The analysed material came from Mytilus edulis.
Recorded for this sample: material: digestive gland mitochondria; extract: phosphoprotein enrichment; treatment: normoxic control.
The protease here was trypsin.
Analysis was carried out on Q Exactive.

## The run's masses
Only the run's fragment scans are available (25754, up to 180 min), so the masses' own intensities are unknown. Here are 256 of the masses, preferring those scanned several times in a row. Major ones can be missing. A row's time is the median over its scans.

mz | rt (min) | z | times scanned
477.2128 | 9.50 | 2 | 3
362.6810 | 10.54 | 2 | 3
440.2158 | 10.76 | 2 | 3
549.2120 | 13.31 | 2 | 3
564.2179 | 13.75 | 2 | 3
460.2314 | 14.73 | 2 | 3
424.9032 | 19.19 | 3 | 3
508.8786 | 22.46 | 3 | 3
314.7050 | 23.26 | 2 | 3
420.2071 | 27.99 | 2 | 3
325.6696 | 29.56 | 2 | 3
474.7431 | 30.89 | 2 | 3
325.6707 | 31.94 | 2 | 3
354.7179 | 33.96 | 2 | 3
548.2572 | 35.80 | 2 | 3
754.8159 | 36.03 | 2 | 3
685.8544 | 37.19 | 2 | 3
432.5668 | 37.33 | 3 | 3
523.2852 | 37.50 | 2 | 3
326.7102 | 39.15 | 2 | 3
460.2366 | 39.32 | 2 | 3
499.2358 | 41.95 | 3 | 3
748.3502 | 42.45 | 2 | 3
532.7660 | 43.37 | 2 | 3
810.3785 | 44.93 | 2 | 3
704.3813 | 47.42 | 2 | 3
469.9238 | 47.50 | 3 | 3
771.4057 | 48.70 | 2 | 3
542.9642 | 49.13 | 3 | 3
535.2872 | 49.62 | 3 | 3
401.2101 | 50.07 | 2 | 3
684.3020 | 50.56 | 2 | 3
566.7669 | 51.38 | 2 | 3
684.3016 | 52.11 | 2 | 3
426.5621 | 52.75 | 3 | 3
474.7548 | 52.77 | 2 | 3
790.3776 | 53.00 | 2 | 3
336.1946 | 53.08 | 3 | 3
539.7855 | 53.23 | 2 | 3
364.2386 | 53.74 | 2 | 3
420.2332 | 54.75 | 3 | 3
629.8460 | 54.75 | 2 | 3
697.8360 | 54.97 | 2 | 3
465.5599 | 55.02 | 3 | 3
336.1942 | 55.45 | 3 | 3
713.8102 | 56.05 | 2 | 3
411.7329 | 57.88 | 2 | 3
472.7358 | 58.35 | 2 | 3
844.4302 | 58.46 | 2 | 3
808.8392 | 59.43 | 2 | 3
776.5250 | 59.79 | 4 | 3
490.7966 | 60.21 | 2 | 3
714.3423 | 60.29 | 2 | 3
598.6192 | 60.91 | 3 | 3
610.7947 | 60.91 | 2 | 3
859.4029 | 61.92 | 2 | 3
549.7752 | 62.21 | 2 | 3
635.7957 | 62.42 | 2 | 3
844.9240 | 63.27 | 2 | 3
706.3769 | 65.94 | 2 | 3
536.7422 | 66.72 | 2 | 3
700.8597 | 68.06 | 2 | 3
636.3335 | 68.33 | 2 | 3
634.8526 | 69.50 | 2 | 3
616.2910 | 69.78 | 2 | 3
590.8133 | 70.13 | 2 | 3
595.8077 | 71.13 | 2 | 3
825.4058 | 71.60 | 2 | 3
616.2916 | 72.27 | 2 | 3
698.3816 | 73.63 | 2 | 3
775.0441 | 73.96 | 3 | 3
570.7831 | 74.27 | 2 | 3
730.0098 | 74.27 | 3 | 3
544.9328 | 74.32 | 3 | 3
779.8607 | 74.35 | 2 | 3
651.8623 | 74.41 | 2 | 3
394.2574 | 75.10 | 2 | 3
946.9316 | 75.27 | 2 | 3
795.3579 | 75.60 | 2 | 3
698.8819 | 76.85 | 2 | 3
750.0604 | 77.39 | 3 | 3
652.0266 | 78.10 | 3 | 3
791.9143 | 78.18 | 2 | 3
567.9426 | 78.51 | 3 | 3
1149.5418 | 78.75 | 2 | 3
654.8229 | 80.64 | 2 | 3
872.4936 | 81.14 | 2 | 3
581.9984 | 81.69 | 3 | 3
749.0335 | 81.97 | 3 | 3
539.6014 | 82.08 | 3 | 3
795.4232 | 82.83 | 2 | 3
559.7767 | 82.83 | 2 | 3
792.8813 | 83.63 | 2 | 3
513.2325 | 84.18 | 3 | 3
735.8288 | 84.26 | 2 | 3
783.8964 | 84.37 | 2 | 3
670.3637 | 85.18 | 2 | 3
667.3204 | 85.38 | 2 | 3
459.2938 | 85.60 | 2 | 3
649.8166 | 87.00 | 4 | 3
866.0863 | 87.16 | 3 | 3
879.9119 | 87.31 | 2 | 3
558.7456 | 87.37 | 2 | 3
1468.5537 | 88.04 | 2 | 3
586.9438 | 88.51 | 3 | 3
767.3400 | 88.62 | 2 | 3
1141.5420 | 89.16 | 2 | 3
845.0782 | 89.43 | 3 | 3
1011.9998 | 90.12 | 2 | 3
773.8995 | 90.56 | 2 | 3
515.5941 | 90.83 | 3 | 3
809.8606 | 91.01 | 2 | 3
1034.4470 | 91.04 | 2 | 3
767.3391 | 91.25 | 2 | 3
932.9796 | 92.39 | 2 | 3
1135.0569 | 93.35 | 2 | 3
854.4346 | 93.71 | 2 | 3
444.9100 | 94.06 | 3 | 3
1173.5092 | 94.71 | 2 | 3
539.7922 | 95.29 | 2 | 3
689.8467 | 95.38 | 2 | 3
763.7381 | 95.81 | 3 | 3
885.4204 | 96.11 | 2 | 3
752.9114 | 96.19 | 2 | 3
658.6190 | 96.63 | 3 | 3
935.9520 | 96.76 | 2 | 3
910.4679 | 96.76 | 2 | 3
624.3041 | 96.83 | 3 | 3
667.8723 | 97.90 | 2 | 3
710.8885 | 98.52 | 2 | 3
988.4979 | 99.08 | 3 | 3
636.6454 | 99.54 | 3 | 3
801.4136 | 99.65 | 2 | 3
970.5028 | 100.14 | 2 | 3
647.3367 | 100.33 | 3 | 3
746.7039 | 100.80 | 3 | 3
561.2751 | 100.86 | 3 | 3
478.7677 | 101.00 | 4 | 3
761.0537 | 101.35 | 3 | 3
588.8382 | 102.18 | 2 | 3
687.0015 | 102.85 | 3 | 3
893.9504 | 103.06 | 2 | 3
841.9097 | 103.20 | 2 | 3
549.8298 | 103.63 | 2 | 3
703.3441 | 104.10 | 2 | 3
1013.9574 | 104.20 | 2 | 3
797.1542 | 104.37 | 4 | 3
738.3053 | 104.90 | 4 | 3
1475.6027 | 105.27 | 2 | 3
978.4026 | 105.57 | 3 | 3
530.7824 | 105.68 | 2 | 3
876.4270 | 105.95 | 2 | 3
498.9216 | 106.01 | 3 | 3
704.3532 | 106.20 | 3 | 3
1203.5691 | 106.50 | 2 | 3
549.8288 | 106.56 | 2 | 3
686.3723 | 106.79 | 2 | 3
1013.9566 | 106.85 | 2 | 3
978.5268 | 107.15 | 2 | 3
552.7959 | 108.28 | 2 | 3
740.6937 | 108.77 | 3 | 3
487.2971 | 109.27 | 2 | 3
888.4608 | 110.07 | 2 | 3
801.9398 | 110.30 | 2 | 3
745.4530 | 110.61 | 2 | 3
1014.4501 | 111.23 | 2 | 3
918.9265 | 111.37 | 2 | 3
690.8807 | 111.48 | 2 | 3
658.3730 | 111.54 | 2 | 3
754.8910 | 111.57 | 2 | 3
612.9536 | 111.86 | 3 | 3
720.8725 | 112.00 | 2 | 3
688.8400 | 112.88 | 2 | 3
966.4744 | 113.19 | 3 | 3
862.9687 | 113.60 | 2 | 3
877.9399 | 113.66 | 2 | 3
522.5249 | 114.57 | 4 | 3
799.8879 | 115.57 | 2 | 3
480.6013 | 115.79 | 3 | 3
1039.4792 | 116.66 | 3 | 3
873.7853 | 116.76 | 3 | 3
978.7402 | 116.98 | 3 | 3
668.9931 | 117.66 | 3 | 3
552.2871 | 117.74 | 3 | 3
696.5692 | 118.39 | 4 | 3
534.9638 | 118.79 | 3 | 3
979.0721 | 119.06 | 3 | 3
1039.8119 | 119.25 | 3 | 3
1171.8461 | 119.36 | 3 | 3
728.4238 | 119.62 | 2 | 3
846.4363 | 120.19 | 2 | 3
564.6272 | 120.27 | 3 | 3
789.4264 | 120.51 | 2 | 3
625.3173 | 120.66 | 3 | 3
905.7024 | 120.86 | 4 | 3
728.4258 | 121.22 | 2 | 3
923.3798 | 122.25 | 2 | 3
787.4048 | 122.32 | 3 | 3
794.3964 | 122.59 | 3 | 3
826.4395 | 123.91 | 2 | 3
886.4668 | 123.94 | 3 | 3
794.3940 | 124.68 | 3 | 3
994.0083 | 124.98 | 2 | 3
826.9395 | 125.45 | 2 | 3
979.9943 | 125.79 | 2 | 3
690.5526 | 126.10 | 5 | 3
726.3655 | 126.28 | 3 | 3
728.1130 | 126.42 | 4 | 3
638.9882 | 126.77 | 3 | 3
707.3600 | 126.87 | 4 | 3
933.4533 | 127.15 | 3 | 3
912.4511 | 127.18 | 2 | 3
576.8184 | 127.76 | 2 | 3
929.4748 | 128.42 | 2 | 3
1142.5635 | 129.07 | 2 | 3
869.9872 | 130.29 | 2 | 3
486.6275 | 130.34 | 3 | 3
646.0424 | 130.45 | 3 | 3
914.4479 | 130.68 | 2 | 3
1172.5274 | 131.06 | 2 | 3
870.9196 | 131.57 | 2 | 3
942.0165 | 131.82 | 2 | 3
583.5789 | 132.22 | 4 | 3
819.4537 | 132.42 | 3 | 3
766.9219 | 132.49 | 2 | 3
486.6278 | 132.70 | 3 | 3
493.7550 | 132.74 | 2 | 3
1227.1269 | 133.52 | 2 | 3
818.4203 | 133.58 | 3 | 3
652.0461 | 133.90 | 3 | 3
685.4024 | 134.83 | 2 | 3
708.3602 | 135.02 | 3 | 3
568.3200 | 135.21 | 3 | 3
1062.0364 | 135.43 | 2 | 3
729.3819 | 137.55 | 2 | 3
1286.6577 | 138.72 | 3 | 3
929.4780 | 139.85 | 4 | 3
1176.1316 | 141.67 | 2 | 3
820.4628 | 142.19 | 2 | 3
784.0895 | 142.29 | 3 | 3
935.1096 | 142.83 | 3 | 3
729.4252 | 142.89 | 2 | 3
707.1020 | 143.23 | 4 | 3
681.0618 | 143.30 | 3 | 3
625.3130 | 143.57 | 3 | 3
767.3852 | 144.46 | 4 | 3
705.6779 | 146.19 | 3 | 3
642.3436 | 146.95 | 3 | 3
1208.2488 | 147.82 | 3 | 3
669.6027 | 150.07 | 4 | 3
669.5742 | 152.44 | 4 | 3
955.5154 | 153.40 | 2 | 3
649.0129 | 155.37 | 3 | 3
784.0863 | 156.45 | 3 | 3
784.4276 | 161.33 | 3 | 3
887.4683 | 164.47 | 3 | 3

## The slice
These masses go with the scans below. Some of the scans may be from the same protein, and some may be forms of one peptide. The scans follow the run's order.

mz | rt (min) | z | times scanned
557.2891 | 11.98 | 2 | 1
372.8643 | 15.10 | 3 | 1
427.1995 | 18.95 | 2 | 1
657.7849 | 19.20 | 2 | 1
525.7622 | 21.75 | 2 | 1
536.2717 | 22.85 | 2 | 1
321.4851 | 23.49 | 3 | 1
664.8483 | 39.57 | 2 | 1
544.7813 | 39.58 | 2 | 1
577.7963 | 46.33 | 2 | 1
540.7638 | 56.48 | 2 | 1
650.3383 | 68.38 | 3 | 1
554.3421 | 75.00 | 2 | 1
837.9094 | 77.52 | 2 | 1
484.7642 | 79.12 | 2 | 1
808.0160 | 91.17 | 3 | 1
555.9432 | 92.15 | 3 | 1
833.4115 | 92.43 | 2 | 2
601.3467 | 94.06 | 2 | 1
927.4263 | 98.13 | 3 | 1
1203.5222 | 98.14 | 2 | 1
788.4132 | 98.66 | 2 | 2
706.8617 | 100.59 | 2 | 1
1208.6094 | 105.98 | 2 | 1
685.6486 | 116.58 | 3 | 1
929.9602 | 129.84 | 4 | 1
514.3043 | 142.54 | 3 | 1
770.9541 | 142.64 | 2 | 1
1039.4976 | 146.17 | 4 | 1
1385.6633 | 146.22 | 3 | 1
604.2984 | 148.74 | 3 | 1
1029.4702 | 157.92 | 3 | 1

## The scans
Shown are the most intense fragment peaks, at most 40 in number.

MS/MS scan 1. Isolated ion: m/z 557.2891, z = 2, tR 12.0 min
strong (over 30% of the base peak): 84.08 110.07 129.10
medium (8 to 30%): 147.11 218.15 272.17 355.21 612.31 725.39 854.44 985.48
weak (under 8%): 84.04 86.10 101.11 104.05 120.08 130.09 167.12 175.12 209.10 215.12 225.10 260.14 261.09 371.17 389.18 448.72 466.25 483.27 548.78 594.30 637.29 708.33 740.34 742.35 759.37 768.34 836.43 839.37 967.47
What it could be:
#1 KMEIEQHAK (confidence 0.99)
Matched peaks: 147.11 = y1 +K, 218.15 = y2 +A, 355.21 = y3 +H, 483.27 = y4 +Q, 612.31 = y5 +E, 725.39 = y6 +I, 854.44 = y7 +E, 985.48 = y8 +M, 260.14 = b2 +KM, 389.18 = b3 +E, 759.37 = b6 +IEQ, 448.72 = b7^2+ +H, 967.47 = b8 +A, 129.10 = y1-H2O, 130.09 = y1-NH3, 594.30 = y5-H2O, 836.43 = y7-H2O, 371.17 = b3-H2O, 742.35 = b6-NH3, 101.11 = a1, 548.78 = p-NH3^2+, 209.10 = int. HA, 261.09 = int. ME, 84.04 = Imm-E-H2O, 84.08 = Imm-K-NH3, 86.10 = Imm-L/I, 104.05 = Imm-M, 110.07 = Imm-H

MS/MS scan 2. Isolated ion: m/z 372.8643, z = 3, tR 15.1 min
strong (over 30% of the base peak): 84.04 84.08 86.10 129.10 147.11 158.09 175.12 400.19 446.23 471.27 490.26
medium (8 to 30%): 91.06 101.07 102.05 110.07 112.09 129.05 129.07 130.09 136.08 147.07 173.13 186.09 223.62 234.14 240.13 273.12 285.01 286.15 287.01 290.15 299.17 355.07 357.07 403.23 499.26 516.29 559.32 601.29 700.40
What it could be:
#1 RENVQSIDR (confidence 0.99)
Matched peaks: 175.12 = y1 +R, 290.15 = y2 +D, 403.23 = y3 +I, 490.26 = y4 +S, 286.15 = b2 +RE, 400.19 = b3 +N, 499.26 = b4 +V, 158.09 = y1-NH3, 273.12 = y2-NH3, 601.29 = y5-NH3, 471.27 = a4, 84.04 = Imm-E-H2O, 86.10 = Imm-L/I, 101.07 = Imm-Q, 102.05 = Imm-E, 112.09 = Imm-R-NH3

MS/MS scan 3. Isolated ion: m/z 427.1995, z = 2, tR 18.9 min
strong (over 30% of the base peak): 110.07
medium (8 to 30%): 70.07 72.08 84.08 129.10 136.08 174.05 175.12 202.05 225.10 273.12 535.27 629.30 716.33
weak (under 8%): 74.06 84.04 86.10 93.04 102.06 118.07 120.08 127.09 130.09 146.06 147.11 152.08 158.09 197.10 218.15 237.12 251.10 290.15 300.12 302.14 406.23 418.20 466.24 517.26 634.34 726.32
What it could be:
#1 HSYFSGR (confidence 0.99)
Matched peaks: 175.12 = y1 +R, 466.24 = y4 +FSG, 629.30 = y5 +Y, 716.33 = y6 +S, 225.10 = b2 +HS, 158.09 = y1-NH3, 302.14 = y3-NH3, 197.10 = a2, 418.20 = p-H2O^2+, 251.10 = int. SY, 110.07 = Imm-H, 120.08 = Imm-F, 136.08 = Imm-Y

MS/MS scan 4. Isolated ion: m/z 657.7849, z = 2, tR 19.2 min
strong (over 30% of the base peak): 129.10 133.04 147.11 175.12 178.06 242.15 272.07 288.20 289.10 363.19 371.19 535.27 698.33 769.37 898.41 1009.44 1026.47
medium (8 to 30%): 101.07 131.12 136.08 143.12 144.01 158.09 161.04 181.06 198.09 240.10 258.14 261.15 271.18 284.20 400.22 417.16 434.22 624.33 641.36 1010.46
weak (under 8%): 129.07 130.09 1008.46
What it could be:
#1 C[+57.0215]QQEAYTASEK (confidence 0.99)
Matched peaks: 147.11 = y1 +K, 363.19 = y3 +SE, 434.22 = y4 +A, 535.27 = y5 +T, 698.33 = y6 +Y, 769.37 = y7 +A, 898.41 = y8 +E, 1026.47 = y9 +Q, 289.10 = b2 +C[+57.0215]Q, 417.16 = b3 +Q, 129.10 = y1-H2O, 130.09 = y1-NH3, 258.14 = y2-H2O, 1008.46 = y9-H2O, 1009.44 = y9-NH3, 272.07 = b2-NH3, 133.04 = a1, 101.07 = Imm-Q, 136.08 = Imm-Y

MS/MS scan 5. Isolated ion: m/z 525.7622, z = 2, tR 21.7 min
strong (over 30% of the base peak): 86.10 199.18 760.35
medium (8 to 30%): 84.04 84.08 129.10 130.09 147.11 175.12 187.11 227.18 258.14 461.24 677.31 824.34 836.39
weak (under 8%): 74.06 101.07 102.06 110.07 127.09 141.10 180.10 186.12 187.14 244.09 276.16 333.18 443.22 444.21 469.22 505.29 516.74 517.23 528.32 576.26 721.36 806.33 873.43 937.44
What it could be:
#1 LIM[+15.9949]TDQGEK (confidence 0.99)
Matched peaks: 147.11 = y1 +K, 276.16 = y2 +E, 333.18 = y3 +G, 461.24 = y4 +Q, 576.26 = y5 +D, 677.31 = y6 +T, 824.34 = y7 +M[+15.9949], 937.44 = y8 +I, 469.22 = y8^2+, 227.18 = b2 +LI, 129.10 = y1-H2O, 130.09 = y1-NH3, 258.14 = y2-H2O, 443.22 = y4-H2O, 444.21 = y4-NH3, 760.35 = y7-CH4SO, 806.33 = y7-H2O, 873.43 = y8-CH4SO, 199.18 = a2, 244.09 = int. DQ, 74.06 = Imm-T, 84.04 = Imm-E-H2O, 84.08 = Imm-K-NH3, 86.10 = Imm-L/I, 101.07 = Imm-Q, 102.06 = Imm-E

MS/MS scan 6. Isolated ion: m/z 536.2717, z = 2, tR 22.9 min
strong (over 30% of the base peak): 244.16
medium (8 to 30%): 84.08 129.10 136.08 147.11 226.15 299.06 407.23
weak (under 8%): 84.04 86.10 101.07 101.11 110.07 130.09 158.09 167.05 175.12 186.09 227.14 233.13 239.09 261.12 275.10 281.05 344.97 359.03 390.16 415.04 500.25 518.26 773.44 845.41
What it could be: not identified

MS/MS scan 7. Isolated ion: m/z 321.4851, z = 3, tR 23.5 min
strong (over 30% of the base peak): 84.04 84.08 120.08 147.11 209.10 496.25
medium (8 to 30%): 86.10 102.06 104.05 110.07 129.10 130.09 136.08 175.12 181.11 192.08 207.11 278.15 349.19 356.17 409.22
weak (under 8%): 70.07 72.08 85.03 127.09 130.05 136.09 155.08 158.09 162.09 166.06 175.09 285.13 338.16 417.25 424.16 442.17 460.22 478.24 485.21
What it could be:
#1 AHFEEAMK (confidence 0.99)
Matched peaks: 147.11 = y1 +K, 278.15 = y2 +M, 349.19 = y3 +A, 209.10 = b2 +AH, 356.17 = b3 +F, 485.21 = b4 +E, 129.10 = y1-H2O, 130.09 = y1-NH3, 460.22 = y4-H2O, 338.16 = b3-H2O, 181.11 = a2, 285.13 = int. HF, 84.04 = Imm-E-H2O, 84.08 = Imm-K-NH3, 102.06 = Imm-E, 104.05 = Imm-M, 110.07 = Imm-H, 120.08 = Imm-F

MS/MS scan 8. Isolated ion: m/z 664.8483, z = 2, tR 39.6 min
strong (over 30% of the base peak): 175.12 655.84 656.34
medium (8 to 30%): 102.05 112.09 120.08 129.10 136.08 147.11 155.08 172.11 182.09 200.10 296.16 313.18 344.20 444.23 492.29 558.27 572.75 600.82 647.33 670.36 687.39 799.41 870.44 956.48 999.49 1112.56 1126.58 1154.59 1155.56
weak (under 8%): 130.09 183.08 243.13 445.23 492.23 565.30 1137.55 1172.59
What it could be:
#1 QAIEAEIRNER (confidence 0.99)
Matched peaks: 175.12 = y1 +R, 687.39 = y5, 344.20 = y5^2+, 444.23 = y7^2+ +AE, 565.30 = y9^2+ +IE, 600.82 = y10^2+ +A, 200.10 = b2 +QA, 313.18 = b3 +I, 670.36 = y5-NH3, 799.41 = y6-NH3, 870.44 = y7-NH3, 999.49 = y8-NH3, 1112.56 = y9-NH3, 182.09 = b2-H2O, 183.08 = b2-NH3, 296.16 = b3-NH3, 1137.55 = b10-NH3, 172.11 = a2, 655.84 = p-H2O^2+, 656.34 = p-NH3^2+, 243.13 = int. IE, 102.05 = Imm-E, 112.09 = Imm-R-NH3

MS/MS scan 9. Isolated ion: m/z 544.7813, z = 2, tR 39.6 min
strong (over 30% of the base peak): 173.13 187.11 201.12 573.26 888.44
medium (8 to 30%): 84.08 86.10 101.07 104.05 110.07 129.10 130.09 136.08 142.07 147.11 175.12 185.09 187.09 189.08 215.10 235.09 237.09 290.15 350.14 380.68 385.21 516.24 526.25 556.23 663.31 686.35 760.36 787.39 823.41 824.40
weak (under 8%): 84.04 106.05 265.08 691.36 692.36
What it could be:
#1 TVTTIGPEDR (confidence 0.99)
Matched peaks: 175.12 = y1 +R, 290.15 = y2 +D, 516.24 = y4 +PE, 573.26 = y5 +G, 686.35 = y6 +I, 787.39 = y7 +T, 888.44 = y8 +T, 201.12 = b2 +TV, 556.23 = y5-NH3, 385.21 = b4-H2O, 173.13 = a2, 84.04 = Imm-E-H2O, 86.10 = Imm-L/I

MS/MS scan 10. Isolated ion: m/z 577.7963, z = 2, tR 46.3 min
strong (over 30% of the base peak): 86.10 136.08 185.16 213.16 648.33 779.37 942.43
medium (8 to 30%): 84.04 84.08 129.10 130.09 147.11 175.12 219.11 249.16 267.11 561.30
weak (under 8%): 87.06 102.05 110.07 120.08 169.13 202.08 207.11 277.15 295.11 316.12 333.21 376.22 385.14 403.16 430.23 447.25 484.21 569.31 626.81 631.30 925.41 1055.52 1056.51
What it could be:
#1 VLYMSNNSVK (confidence 0.99)
Matched peaks: 147.11 = y1 +K, 333.21 = y3 +SV, 447.25 = y4 +N, 561.30 = y5 +N, 648.33 = y6 +S, 779.37 = y7 +M, 942.43 = y8 +Y, 1055.52 = y9 +L, 213.16 = b2 +VL, 376.22 = b3 +Y, 129.10 = y1-H2O, 130.09 = y1-NH3, 430.23 = y4-NH3, 631.30 = y6-NH3, 925.41 = y8-NH3, 185.16 = a2, 202.08 = int. SN, 249.16 = int. LY-CO, 267.11 = int. YM-CO, 277.15 = int. LY, 295.11 = int. YM, 316.12 = int. SNN, 403.16 = int. SNNS, 84.08 = Imm-K-NH3, 86.10 = Imm-L/I, 87.06 = Imm-N, 136.08 = Imm-Y

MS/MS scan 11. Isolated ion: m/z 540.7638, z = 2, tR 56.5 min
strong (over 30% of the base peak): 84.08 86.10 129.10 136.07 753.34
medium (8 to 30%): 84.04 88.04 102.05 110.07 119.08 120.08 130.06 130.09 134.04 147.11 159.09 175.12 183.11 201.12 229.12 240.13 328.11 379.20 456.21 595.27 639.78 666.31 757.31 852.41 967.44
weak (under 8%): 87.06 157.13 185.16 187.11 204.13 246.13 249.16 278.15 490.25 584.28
What it could be:
#1 LDVSATDTMK (confidence 0.99)
Matched peaks: 147.11 = y1 +K, 278.15 = y2 +M, 379.20 = y3 +T, 595.27 = y5 +TD, 666.31 = y6 +A, 753.34 = y7 +S, 852.41 = y8 +V, 967.44 = y9 +D, 229.12 = b2 +LD, 129.10 = y1-H2O, 130.09 = y1-NH3, 201.12 = a2, 84.08 = Imm-K-NH3, 86.10 = Imm-L/I, 88.04 = Imm-D

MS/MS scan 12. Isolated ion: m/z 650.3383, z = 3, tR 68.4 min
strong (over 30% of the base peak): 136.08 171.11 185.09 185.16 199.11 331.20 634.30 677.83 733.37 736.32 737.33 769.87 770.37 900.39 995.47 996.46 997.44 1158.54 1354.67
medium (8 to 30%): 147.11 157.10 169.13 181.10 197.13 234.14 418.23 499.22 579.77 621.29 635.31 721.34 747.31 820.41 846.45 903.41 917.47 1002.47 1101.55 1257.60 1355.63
What it could be:
#1 VLPTPSPVYGENDKFASK (confidence 0.99)
Matched peaks: 147.11 = y1 +K, 234.14 = y2 +S, 995.47 = y9, 1158.54 = y10 +Y, 579.77 = y10^2+, 1257.60 = y11 +V, 1354.67 = y12 +P, 677.83 = y12^2+, 721.34 = y13^2+ +S, 769.87 = y14^2+ +P, 820.41 = y15^2+ +T, 185.16 = a2, 136.08 = Imm-Y, 770.37 = y14^2+ 13C

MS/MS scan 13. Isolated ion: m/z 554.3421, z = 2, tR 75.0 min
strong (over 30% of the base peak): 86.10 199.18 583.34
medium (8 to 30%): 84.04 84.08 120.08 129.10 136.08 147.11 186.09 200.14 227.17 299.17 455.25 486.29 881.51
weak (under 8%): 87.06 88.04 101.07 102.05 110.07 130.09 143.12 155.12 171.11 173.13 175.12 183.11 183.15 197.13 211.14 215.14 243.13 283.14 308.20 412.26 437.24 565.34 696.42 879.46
What it could be:
#1 LLGQIPPIEK (confidence 0.99)
Matched peaks: 147.11 = y1 +K, 486.29 = y4 +PIE, 583.34 = y5 +P, 696.42 = y6 +I, 881.51 = y8 +GQ, 227.17 = b2 +LL, 412.26 = b4 +GQ, 129.10 = y1-H2O, 130.09 = y1-NH3, 565.34 = y5-H2O, 199.18 = a2, 143.12 = int. LG-CO, 171.11 = int. LG, 183.15 = int. IP-CO, 186.09 = int. GQ, 211.14 = int. IP, 215.14 = int. IE-CO, 243.13 = int. IE, 299.17 = int. LGQ, 308.20 = int. IPP, 437.24 = int. PPIE, 84.04 = Imm-E-H2O, 84.08 = Imm-K-NH3, 86.10 = Imm-L/I, 101.07 = Imm-Q, 102.05 = Imm-E

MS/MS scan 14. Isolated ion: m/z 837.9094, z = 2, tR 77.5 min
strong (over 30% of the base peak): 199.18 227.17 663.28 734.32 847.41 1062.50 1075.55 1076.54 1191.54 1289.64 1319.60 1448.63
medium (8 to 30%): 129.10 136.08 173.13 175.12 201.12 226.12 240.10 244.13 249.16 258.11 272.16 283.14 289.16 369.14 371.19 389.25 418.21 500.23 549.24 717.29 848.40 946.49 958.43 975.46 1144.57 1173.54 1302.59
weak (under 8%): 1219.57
What it could be:
#1 ILEQESQIANMENR (confidence 0.99)
Matched peaks: 175.12 = y1 +R, 289.16 = y2 +N, 418.21 = y3 +E, 549.24 = y4 +M, 663.28 = y5 +N, 734.32 = y6 +A, 847.41 = y7 +I, 975.46 = y8 +Q, 1062.50 = y9 +S, 1191.54 = y10 +E, 1319.60 = y11 +Q, 1448.63 = y12 +E, 227.17 = b2 +IL, 717.29 = y6-NH3, 958.43 = y8-NH3, 1173.54 = y10-H2O, 1302.59 = y11-NH3, 199.18 = a2, 240.10 = int. EQ-H2O, 258.11 = int. EQ, 371.19 = int. LEQ, 500.23 = int. LEQE

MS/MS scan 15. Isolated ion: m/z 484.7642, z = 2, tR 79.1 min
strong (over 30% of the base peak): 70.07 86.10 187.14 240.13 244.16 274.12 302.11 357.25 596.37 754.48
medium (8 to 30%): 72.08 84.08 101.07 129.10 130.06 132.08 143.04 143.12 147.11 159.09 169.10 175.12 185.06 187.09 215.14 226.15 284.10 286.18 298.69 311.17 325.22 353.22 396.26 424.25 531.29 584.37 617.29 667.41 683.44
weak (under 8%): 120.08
What it could be:
#1 DWAPAALPK (confidence 0.99)
Matched peaks: 147.11 = y1 +K, 244.16 = y2 +P, 357.25 = y3 +L, 596.37 = y6 +PAA, 298.69 = y6^2+, 667.41 = y7 +A, 302.11 = b2 +DW, 129.10 = y1-H2O, 226.15 = y2-H2O, 284.10 = b2-H2O, 274.12 = a2, 169.10 = int. AP, 240.13 = int. APA, 311.17 = int. APAA, 353.22 = int. PAAL, 70.07 = Imm-P, 84.08 = Imm-K-NH3, 86.10 = Imm-L/I, 159.09 = Imm-W

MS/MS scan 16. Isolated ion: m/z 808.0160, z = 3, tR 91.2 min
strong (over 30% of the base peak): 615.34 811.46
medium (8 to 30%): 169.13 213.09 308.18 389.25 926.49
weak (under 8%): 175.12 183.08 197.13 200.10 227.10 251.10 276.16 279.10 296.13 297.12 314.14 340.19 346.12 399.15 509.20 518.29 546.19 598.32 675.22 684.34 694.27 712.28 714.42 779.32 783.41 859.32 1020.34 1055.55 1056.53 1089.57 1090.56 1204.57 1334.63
What it could be:
#1 QANPDADM[+15.9949]ETEDYDPVPEITR (confidence 0.99)
Matched peaks: 175.12 = y1 +R, 276.16 = y2 +T, 389.25 = y3 +I, 518.29 = y4 +E, 615.34 = y5 +P, 308.18 = y5^2+, 714.42 = y6 +V, 811.46 = y7 +P, 926.49 = y8 +D, 1204.57 = y10 +DY, 200.10 = b2 +QA, 314.14 = b3 +N, 712.28 = b7, 859.32 = b8 +M[+15.9949], 598.32 = y5-NH3, 183.08 = b2-NH3, 296.13 = b3-H2O, 297.12 = b3-NH3, 509.20 = b5-NH3, 694.27 = b7-H2O, 169.13 = int. PV-CO, 197.13 = int. PV, 213.09 = int. PD, 227.10 = int. PE, 251.10 = int. DY-CO, 279.10 = int. DY, 340.19 = int. PEI, 346.12 = int. TED, 399.15 = int. PDAD, 546.19 = int. PDADM[+15.9949], 675.22 = int. PDADM[+15.9949]E

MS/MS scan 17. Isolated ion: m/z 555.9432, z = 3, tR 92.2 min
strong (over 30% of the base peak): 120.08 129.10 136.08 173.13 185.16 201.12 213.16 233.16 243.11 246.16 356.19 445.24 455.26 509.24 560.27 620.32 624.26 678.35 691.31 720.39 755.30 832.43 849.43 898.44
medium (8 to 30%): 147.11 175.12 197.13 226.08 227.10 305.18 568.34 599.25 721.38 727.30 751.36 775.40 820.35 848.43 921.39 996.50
What it could be:
#1 VINQLLTEMDGM[+15.9949]SAK (confidence 0.99)
Matched peaks: 147.11 = y1 +K, 305.18 = y3 +SA, 509.24 = y5 +GM[+15.9949], 624.26 = y6 +D, 755.30 = y7 +M, 213.16 = b2 +VI, 455.26 = b4 +NQ, 568.34 = b5 +L, 129.10 = y1-H2O, 201.12 = y2-NH3, 445.24 = y5-CH4SO, 560.27 = y6-CH4SO, 691.31 = y7-CH4SO, 820.35 = y8-CH4SO, 921.39 = y9-CH4SO, 185.16 = a2, 356.19 = int. INQ

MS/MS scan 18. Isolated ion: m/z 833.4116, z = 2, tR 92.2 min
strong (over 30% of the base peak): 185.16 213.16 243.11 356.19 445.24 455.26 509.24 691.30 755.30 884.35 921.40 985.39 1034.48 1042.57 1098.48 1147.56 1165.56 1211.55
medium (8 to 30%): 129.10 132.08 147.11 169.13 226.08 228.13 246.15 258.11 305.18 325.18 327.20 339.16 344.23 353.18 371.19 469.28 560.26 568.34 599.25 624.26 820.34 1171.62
The same neutral mass as scan 17, at another charge and at about the same time. Shared peaks include scan 17's b2, b4, b5, y1, y3, y5, y6 and y7.
What it could be:
#1 VINQLLTEMDGM[+15.9949]SAK (confidence 0.99)
Matched peaks: 147.11 = y1 +K, 305.18 = y3 +SA, 509.24 = y5 +GM[+15.9949], 624.26 = y6 +D, 755.30 = y7 +M, 884.35 = y8 +E, 985.39 = y9 +T, 1098.48 = y10 +L, 1211.55 = y11 +L, 213.16 = b2 +VI, 327.20 = b3 +N, 455.26 = b4 +Q, 568.34 = b5 +L, 129.10 = y1-H2O, 445.24 = y5-CH4SO, 560.26 = y6-CH4SO, 691.30 = y7-CH4SO, 820.34 = y8-CH4SO, 921.40 = y9-CH4SO, 1034.48 = y10-CH4SO, 1147.56 = y11-CH4SO, 185.16 = a2, 228.13 = int. IN, 243.11 = int. NQ, 356.19 = int. INQ, 469.28 = int. INQL

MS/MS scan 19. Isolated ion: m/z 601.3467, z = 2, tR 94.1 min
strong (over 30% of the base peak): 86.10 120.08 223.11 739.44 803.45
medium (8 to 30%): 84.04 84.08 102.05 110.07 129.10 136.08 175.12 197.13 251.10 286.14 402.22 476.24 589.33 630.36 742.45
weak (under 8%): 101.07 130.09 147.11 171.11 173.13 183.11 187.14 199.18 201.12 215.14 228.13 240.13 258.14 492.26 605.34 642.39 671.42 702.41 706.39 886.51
What it could be:
#1 GDLITIINNTK (confidence 0.90)
Matched peaks: 147.11 = y1 +K, 476.24 = y4 +NNT, 589.33 = y5 +I, 702.41 = y6 +I, 803.45 = y7 +T, 286.14 = b3 +GDL, 129.10 = y1-H2O, 130.09 = y1-NH3, 258.14 = a3, 84.08 = Imm-K-NH3, 86.10 = Imm-L/I

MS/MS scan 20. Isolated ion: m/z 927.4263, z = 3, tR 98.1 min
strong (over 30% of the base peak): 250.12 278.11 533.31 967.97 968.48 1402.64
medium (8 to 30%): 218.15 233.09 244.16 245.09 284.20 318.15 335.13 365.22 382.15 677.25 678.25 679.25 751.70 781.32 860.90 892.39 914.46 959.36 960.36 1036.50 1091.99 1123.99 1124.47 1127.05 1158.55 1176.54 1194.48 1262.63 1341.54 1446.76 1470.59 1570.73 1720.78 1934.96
What it could be:
#1 NYGEPM[+15.9949]HPEFDALTEDRLDPAFAK at M+1 (confidence 0.90)
Matched peaks: 218.15 = y2 +AK, 365.22 = y3 +F, 533.31 = y5 +PA, 1262.63 = y11, 1446.76 = y13 +AL, 1934.96 = y17, 967.97 = y17^2+, 1036.50 = y18^2+ +H, 1158.55 = y20^2+ +PM[+15.9949], 278.11 = b2 +NY, 335.13 = b3 +G, 1123.99 = b19^2+, 781.32 = b7-CH4SO, 250.12 = a2, 245.09 = int. PM[+15.9949], 382.15 = int. PM[+15.9949]H, 968.48 = y17^2+ 13C

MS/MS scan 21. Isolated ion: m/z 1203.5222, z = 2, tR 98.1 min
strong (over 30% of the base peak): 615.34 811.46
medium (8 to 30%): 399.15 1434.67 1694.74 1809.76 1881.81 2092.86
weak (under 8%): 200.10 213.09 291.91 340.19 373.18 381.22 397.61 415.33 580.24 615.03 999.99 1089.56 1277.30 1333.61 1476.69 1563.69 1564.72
Against scan 16, this peptide measures about 16.00 Da lighter. The peaks in common include that scan's b2, y5 and y7.
What it could be:
#1 QANPDADMETEDYDPVPEITR (confidence 0.90)
Matched peaks: 615.34 = y5, 811.46 = y7 +PV, 1089.56 = y9 +YD, 1333.61 = y11 +ED, 1434.67 = y12 +T, 1563.69 = y13 +E, 1694.74 = y14 +M, 1809.76 = y15 +D, 2092.86 = y18 +PDA, 200.10 = b2 +QA, 580.24 = b6-NH3, 213.09 = int. PD, 340.19 = int. PEI, 399.15 = int. PDAD

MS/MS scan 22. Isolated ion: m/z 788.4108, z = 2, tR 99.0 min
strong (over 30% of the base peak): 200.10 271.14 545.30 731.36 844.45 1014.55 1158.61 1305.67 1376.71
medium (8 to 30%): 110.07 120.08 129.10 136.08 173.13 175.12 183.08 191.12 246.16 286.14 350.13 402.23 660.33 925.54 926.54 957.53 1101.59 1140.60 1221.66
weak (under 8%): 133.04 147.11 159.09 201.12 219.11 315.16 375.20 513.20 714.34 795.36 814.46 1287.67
What it could be:
#1 AQAFGSGLIADGLEAR (confidence 0.99)
Matched peaks: 175.12 = y1 +R, 246.16 = y2 +A, 375.20 = y3 +E, 545.30 = y5 +GL, 660.33 = y6 +D, 731.36 = y7 +A, 844.45 = y8 +I, 957.53 = y9 +L, 1014.55 = y10 +G, 1101.59 = y11 +S, 1158.61 = y12 +G, 1305.67 = y13 +F, 1376.71 = y14 +A, 200.10 = b2 +AQ, 271.14 = b3 +A, 714.34 = y7-NH3, 1140.60 = y12-H2O, 1287.67 = y13-H2O, 183.08 = b2-NH3, 191.12 = int. AF-CO, 219.11 = int. AF, 286.14 = int. DGL, 315.16 = int. GSGL, 120.08 = Imm-F

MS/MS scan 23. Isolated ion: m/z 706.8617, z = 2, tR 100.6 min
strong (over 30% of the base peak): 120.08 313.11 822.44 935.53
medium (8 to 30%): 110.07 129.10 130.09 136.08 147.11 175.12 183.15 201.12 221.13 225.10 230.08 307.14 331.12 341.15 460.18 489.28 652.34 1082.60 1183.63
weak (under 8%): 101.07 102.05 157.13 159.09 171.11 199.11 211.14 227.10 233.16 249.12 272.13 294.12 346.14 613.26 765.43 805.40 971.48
What it could be:
#1 NDTFIGIYSINR (confidence 0.99)
Matched peaks: 175.12 = y1 +R, 489.28 = y4 +SIN, 652.34 = y5 +Y, 765.43 = y6 +I, 822.44 = y7 +G, 935.53 = y8 +I, 1082.60 = y9 +F, 1183.63 = y10 +T, 230.08 = b2 +ND, 331.12 = b3 +T, 272.13 = y2-NH3, 313.11 = b3-H2O, 460.18 = b4-H2O, 171.11 = int. IG, 201.12 = int. SI, 221.13 = int. TF-CO, 249.12 = int. TF, 120.08 = Imm-F, 136.08 = Imm-Y

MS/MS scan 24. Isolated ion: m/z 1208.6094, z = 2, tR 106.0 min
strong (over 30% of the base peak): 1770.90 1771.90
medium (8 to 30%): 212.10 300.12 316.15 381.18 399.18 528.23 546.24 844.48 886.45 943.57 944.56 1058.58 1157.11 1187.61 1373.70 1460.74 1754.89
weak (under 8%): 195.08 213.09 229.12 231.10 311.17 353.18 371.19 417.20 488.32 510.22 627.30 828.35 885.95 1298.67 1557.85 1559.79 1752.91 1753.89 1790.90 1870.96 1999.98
What it could be:
#1 ETSVEVPNVSWEDVGGLENVKK at M+1 (confidence 0.95)
Matched peaks: 488.32 = y4, 844.48 = y8, 943.57 = y9 +V, 1058.58 = y10 +D, 1187.61 = y11 +E, 1373.70 = y12 +W, 1460.74 = y13 +S, 1559.79 = y14 +V, 1770.90 = y16 +PN, 885.95 = y16^2+, 231.10 = b2 +ET, 417.20 = b4 +SV, 546.24 = b5 +E, 1752.91 = y16-H2O, 1753.89 = y16-NH3, 213.09 = b2-H2O, 300.12 = b3-H2O, 399.18 = b4-H2O, 528.23 = b5-H2O, 627.30 = b6-H2O, 212.10 = int. PN, 229.12 = int. VE, 311.17 = int. VPN, 316.15 = int. SVE, 886.45 = y16^2+ 13C, 1754.89 = y16-NH3 13C, 1771.90 = y16 13C

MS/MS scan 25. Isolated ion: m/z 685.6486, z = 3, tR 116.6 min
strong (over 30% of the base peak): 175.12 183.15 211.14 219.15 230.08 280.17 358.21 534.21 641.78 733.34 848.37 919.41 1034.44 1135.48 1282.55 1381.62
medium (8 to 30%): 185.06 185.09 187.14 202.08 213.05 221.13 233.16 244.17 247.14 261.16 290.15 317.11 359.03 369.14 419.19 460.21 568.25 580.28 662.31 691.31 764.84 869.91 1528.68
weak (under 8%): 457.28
What it could be: none found

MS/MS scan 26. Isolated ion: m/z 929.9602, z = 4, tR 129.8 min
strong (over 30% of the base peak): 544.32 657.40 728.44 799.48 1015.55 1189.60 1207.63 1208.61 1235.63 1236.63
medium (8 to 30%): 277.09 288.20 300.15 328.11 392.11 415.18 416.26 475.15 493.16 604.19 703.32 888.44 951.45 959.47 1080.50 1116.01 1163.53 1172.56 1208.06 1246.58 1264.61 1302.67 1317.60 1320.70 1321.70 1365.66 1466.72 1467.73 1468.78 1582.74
What it could be:
#1 LADDVDLEQVASETHGHVGADLAALC[+71.0371]SEAALQQIR (confidence 0.40)
Matched peaks: 288.20 = y2 +IR, 416.26 = y3 +Q, 544.32 = y4 +Q, 657.40 = y5 +L, 728.44 = y6 +A, 799.48 = y7 +A, 1015.55 = y9 +SE, 1189.60 = y10 +C[+71.0371], 1302.67 = y11 +L, 300.15 = b3 +LAD, 415.18 = b4 +D, 1080.50 = b21^2+, 1172.56 = b23^2+ +LA, 1208.06 = b24^2+ +A, 1264.61 = b25^2+ +L

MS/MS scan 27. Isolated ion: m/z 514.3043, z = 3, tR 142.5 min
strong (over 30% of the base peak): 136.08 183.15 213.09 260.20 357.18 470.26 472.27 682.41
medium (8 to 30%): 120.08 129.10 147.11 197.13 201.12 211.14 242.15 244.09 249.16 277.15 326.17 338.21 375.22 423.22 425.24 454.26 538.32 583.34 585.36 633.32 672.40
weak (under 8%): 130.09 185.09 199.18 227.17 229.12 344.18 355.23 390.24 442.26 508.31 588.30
What it could be:
#1 LDQLIYIPLPDLK (confidence 0.99)
Matched peaks: 147.11 = y1 +K, 260.20 = y2 +L, 375.22 = y3 +D, 472.27 = y4 +P, 585.36 = y5 +L, 682.41 = y6 +P, 229.12 = b2 +LD, 357.18 = b3 +Q, 470.26 = b4 +L, 583.34 = b5 +I, 129.10 = y1-H2O, 130.09 = y1-NH3, 454.26 = y4-H2O, 201.12 = a2, 442.26 = a4, 183.15 = int. IP-CO, 185.09 = int. PD-CO, 199.18 = int. LI-CO, 211.14 = int. IP, 213.09 = int. PD, 227.17 = int. LI, 242.15 = int. QL, 244.09 = int. DQ, 249.16 = int. IY-CO, 277.15 = int. IY, 326.17 = int. LPD, 355.23 = int. QLI, 390.24 = int. LIY, 423.22 = int. PLPD, 136.08 = Imm-Y

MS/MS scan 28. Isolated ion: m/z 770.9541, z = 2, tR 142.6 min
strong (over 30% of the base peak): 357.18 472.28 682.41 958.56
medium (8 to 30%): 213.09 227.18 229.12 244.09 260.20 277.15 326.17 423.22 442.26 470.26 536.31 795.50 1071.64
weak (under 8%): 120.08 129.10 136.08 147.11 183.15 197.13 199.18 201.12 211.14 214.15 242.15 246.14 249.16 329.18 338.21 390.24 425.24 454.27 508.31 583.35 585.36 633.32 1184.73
The same neutral mass as scan 27, at another charge and at about the same time. Recurring here: that scan's b3, b4, b5, y1, y2, y4, y5 and y6.
What it could be:
#1 LDQLIYIPLPDLK (confidence 0.99)
Matched peaks: 147.11 = y1 +K, 260.20 = y2 +L, 472.28 = y4 +PD, 585.36 = y5 +L, 682.41 = y6 +P, 795.50 = y7 +I, 958.56 = y8 +Y, 1071.64 = y9 +I, 1184.73 = y10 +L, 229.12 = b2 +LD, 357.18 = b3 +Q, 470.26 = b4 +L, 583.35 = b5 +I, 129.10 = y1-H2O, 454.27 = y4-H2O, 201.12 = a2, 329.18 = a3, 442.26 = a4, 183.15 = int. IP-CO, 199.18 = int. LI-CO, 211.14 = int. IP, 213.09 = int. PD, 214.15 = int. QL-CO, 227.18 = int. LI, 242.15 = int. QL, 244.09 = int. DQ, 249.16 = int. IY-CO, 277.15 = int. IY, 326.17 = int. LPD, 390.24 = int. LIY, 423.22 = int. PLPD, 536.31 = int. PLPDL, 136.08 = Imm-Y

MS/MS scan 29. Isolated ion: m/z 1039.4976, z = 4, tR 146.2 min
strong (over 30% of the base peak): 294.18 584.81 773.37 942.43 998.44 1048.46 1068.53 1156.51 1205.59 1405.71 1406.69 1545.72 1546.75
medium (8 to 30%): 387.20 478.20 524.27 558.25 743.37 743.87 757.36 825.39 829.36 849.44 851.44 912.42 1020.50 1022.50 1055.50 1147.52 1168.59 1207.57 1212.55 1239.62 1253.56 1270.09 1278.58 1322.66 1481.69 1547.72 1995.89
What it could be:
#1 LLC[+57.0215]SPADANLLATYIVQSEVGDYDPQDHPQGYVTEFK at M+1 (confidence 0.85)
Matched peaks: 294.18 = y2 +FK, 524.27 = y4 +TE, 1068.53 = y9, 1205.59 = y10 +H, 1545.72 = y13 +PQD, 773.37 = y13^2+, 912.42 = y15^2+ +YD, 1995.89 = y17 +GD, 998.44 = y17^2+, 387.20 = b3 +LLC[+57.0215], 757.36 = b7, 942.43 = b9 +AN, 1055.50 = b10 +L, 1168.59 = b11 +L, 1239.62 = b12 +A, 1322.66 = b13-H2O, 478.20 = int. PQDH

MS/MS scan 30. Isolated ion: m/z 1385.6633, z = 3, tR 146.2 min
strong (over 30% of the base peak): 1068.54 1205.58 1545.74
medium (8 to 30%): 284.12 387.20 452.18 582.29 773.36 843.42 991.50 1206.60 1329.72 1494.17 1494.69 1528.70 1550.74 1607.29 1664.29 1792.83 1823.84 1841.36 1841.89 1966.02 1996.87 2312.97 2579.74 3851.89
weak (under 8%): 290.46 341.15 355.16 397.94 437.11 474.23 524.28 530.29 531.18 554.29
What it could be:
#1 LLC[+57.0215]SPADANLLATYIVQ[+0.9840]SEVGDYDPQDHPQGYVTEFK (confidence 0.60)
Matched peaks: 524.28 = y4, 843.42 = y7 +GYV, 1068.54 = y9 +PQ, 1205.58 = y10 +H, 1545.74 = y13 +PQD, 773.36 = y13^2+, 1823.84 = y15 +YD, 1494.17 = y26^2+, 1550.74 = y27^2+ +L, 1607.29 = y28^2+ +L, 1664.29 = y29^2+ +N, 1792.83 = y32^2+ +ADA, 1841.36 = y33^2+ +P, 387.20 = b3 +LLC[+57.0215], 474.23 = b4 +S, 1528.70 = y13-NH3, 284.12 = int. PAD, 341.15 = int. DPQ, 355.16 = int. PADA, 582.29 = int. PADANL

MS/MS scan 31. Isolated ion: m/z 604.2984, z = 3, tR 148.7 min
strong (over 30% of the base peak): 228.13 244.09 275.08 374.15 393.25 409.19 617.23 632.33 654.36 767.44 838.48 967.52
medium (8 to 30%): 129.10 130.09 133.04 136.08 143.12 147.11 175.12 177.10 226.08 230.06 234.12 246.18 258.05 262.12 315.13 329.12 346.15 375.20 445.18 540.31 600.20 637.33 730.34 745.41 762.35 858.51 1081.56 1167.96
What it could be:
#1 C[+57.0215]NVADGINEAINFFVK (confidence 0.99)
Matched peaks: 147.11 = y1 +K, 246.18 = y2 +V, 393.25 = y3 +F, 540.31 = y4 +F, 654.36 = y5 +N, 767.44 = y6 +I, 838.48 = y7 +A, 967.52 = y8 +E, 1081.56 = y9 +N, 275.08 = b2 +C[+57.0215]N, 374.15 = b3 +V, 445.18 = b4 +A, 617.23 = b6 +DG, 129.10 = y1-H2O, 130.09 = y1-NH3, 637.33 = y5-NH3, 258.05 = b2-NH3, 600.20 = b6-NH3, 133.04 = a1, 346.15 = a3, 226.08 = int. NE-H2O, 228.13 = int. IN, 234.12 = int. NF-CO, 244.09 = int. NE, 262.12 = int. NF, 315.13 = int. NEA, 375.20 = int. INF, 409.19 = int. NFF

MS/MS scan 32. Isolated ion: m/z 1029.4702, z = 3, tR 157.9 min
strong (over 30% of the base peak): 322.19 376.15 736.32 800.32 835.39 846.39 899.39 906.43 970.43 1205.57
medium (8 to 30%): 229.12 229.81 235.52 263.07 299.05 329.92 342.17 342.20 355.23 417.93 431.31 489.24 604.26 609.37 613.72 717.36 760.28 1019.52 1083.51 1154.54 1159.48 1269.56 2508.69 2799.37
What it could be:
#1 M[+15.9949]DLIDLEDESIDAEVLDALAVTM[+15.9949]DDFR (confidence 0.99)
Matched peaks: 322.19 = y2 +FR, 800.32 = y6, 899.39 = y7 +V, 970.43 = y8 +A, 1083.51 = y9 +L, 1154.54 = y10 +A, 1269.56 = y11 +D, 263.07 = b2 +M[+15.9949]D, 376.15 = b3 +L, 489.24 = b4 +I, 604.26 = b5 +D, 846.39 = b7 +LE, 736.32 = y6-CH4SO, 835.39 = y7-CH4SO, 906.43 = y8-CH4SO, 1019.52 = y9-CH4SO, 1205.57 = y11-CH4SO, 1159.48 = b10-H2O, 229.12 = int. DL, 342.20 = int. DLI, 355.23 = int. ALAV

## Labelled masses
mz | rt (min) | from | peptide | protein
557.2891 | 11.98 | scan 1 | KMEIEQHAK | RP-L37Ae (A0A8S3TN05)
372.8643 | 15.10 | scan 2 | RENVQSIDR | TROVE2 (A0A8S3ST50)
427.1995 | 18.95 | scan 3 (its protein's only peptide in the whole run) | HSYFSGR | C1QL (A0A8S3T1T3) (rests on one peptide)
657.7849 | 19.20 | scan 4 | C[+57.0215]QQEAYTASEK | FERM domain-containing protein 5,FERM domain-containing protein 3 (A0A8S3VIJ2)
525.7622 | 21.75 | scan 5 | LIM[+15.9949]TDQGEK | TROVE2 (A0A8S3ST50)
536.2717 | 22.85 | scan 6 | no label | -
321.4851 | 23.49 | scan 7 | AHFEEAMK | VCP (A0A8S3PVZ6)
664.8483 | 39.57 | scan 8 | QAIEAEIRNER | VCP (A0A8S3PVZ6)
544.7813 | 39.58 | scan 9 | TVTTIGPEDR | Long-chain-fatty-acid--CoA ligase (A0A8S3U202)
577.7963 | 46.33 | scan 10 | VLYMSNNSVK | Dynein axonemal light chain 1 (A0A8S3TEB5)
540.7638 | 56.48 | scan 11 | LDVSATDTMK | TROVE2 (A0A8S3ST50)
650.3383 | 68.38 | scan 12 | VLPTPSPVYGENDKFASK | Breast carcinoma-amplified sequence 3,Breast carcinoma-amplified sequence 3 homolog (A0A8S3RC79)
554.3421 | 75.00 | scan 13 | LLGQIPPIEK | Dynein axonemal light chain 1 (A0A8S3TEB5)
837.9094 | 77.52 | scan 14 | ILEQESQIANMENR | SNX8 (A0A8S3V4B8)
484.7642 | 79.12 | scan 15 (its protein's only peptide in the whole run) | DWAPAALPK | NDUFB8 (A0A8S3USR0) (rests on one peptide)
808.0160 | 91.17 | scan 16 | QANPDADM[+15.9949]ETEDYDPVPEITR | VCP (A0A8S3PVZ6)
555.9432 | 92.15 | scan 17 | VINQLLTEMDGM[+15.9949]SAK | VCP (A0A8S3PVZ6)
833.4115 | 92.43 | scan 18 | VINQLLTEMDGM[+15.9949]SAK | VCP (A0A8S3PVZ6)
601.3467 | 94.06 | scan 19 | GDLITIINNTK | Tyrosine-protein kinase (A0A8S3PZU0)
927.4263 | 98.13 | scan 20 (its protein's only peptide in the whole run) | NYGEPM[+15.9949]HPEFDALTEDRLDPAFAK at M+1 | NDUFB8 (A0A8S3USR0) (rests on one peptide)
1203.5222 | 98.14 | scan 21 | QANPDADMETEDYDPVPEITR | VCP (A0A8S3PVZ6)
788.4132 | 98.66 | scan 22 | AQAFGSGLIADGLEAR | Long-chain-fatty-acid--CoA ligase (A0A8S3U202)
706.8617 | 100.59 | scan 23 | NDTFIGIYSINR | Long-chain-fatty-acid--CoA ligase (A0A8S3U202)
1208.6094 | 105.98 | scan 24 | ETSVEVPNVSWEDVGGLENVKK at M+1 | VCP (A0A8S3PVZ6)
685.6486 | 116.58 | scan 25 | no label | -
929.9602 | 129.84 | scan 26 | LADDVDLEQVASETHGHVGADLAALC[+71.0371]SEAALQQIR (only a guess) | VCP (A0A8S3PVZ6), if the peptide is right
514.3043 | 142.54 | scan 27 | LDQLIYIPLPDLK | VCP (A0A8S3PVZ6)
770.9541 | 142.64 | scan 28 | LDQLIYIPLPDLK | VCP (A0A8S3PVZ6)
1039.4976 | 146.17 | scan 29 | LLC[+57.0215]SPADANLLATYIVQSEVGDYDPQDHPQGYVTEFK at M+1 | FERM domain-containing protein 5,FERM domain-containing protein 3 (A0A8S3VIJ2)
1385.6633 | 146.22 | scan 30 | LLC[+57.0215]SPADANLLATYIVQ[+0.9840]SEVGDYDPQDHPQGYVTEFK (uncertain) | FERM domain-containing protein 5,FERM domain-containing protein 3 (A0A8S3VIJ2), if the peptide is right
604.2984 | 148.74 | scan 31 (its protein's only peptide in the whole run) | C[+57.0215]NVADGINEAINFFVK | Receptor ligand binding region domain-containing protein (A0A8S3SJ37) (rests on one peptide)
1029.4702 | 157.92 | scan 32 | M[+15.9949]DLIDLEDESIDAEVLDALAVTM[+15.9949]DDFR | VCP (A0A8S3PVZ6)

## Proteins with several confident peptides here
- Scans 2, 5 and 11: 3 peptides of TROVE2 (MEDL_36959, A0A8S3ST50). These scans cover residues 63-80 and 436-445 of its 553 residues.
- Scans 4 and 29: 2 peptides of FERM domain-containing protein 5,FERM domain-containing protein 3 (MEDL_68845, A0A8S3VIJ2). These scans cover residues 386-422 and 612-622 of its 919 residues. Scan 30 may belong here too.
- Scans 7, 8, 16, 17, 18, 21, 24, 27, 28 and 32: 7 peptides of VCP (MEDL_2453, A0A8S3PVZ6). These scans cover residues 318-344, 357-378, 505-519, 544-556, 606-616 and 619-647 of its 709 residues. Scan 26 may belong here too.
- Scans 9, 22 and 23: 3 peptides of Long-chain-fatty-acid--CoA ligase (MEDL_50360, A0A8S3U202). These scans cover residues 115-142 and 289-298 of its 682 residues.
- Scans 10 and 13: 2 peptides of Dynein axonemal light chain 1 (MEDL_41695, A0A8S3TEB5). These scans cover residues 31-40 and 120-129 of its 190 residues.
- Scans 15 and 20: 2 peptides of NDUFB8 (MEDL_59024, A0A8S3USR0). These scans cover residues 38-46 and 103-126 of its 193 residues.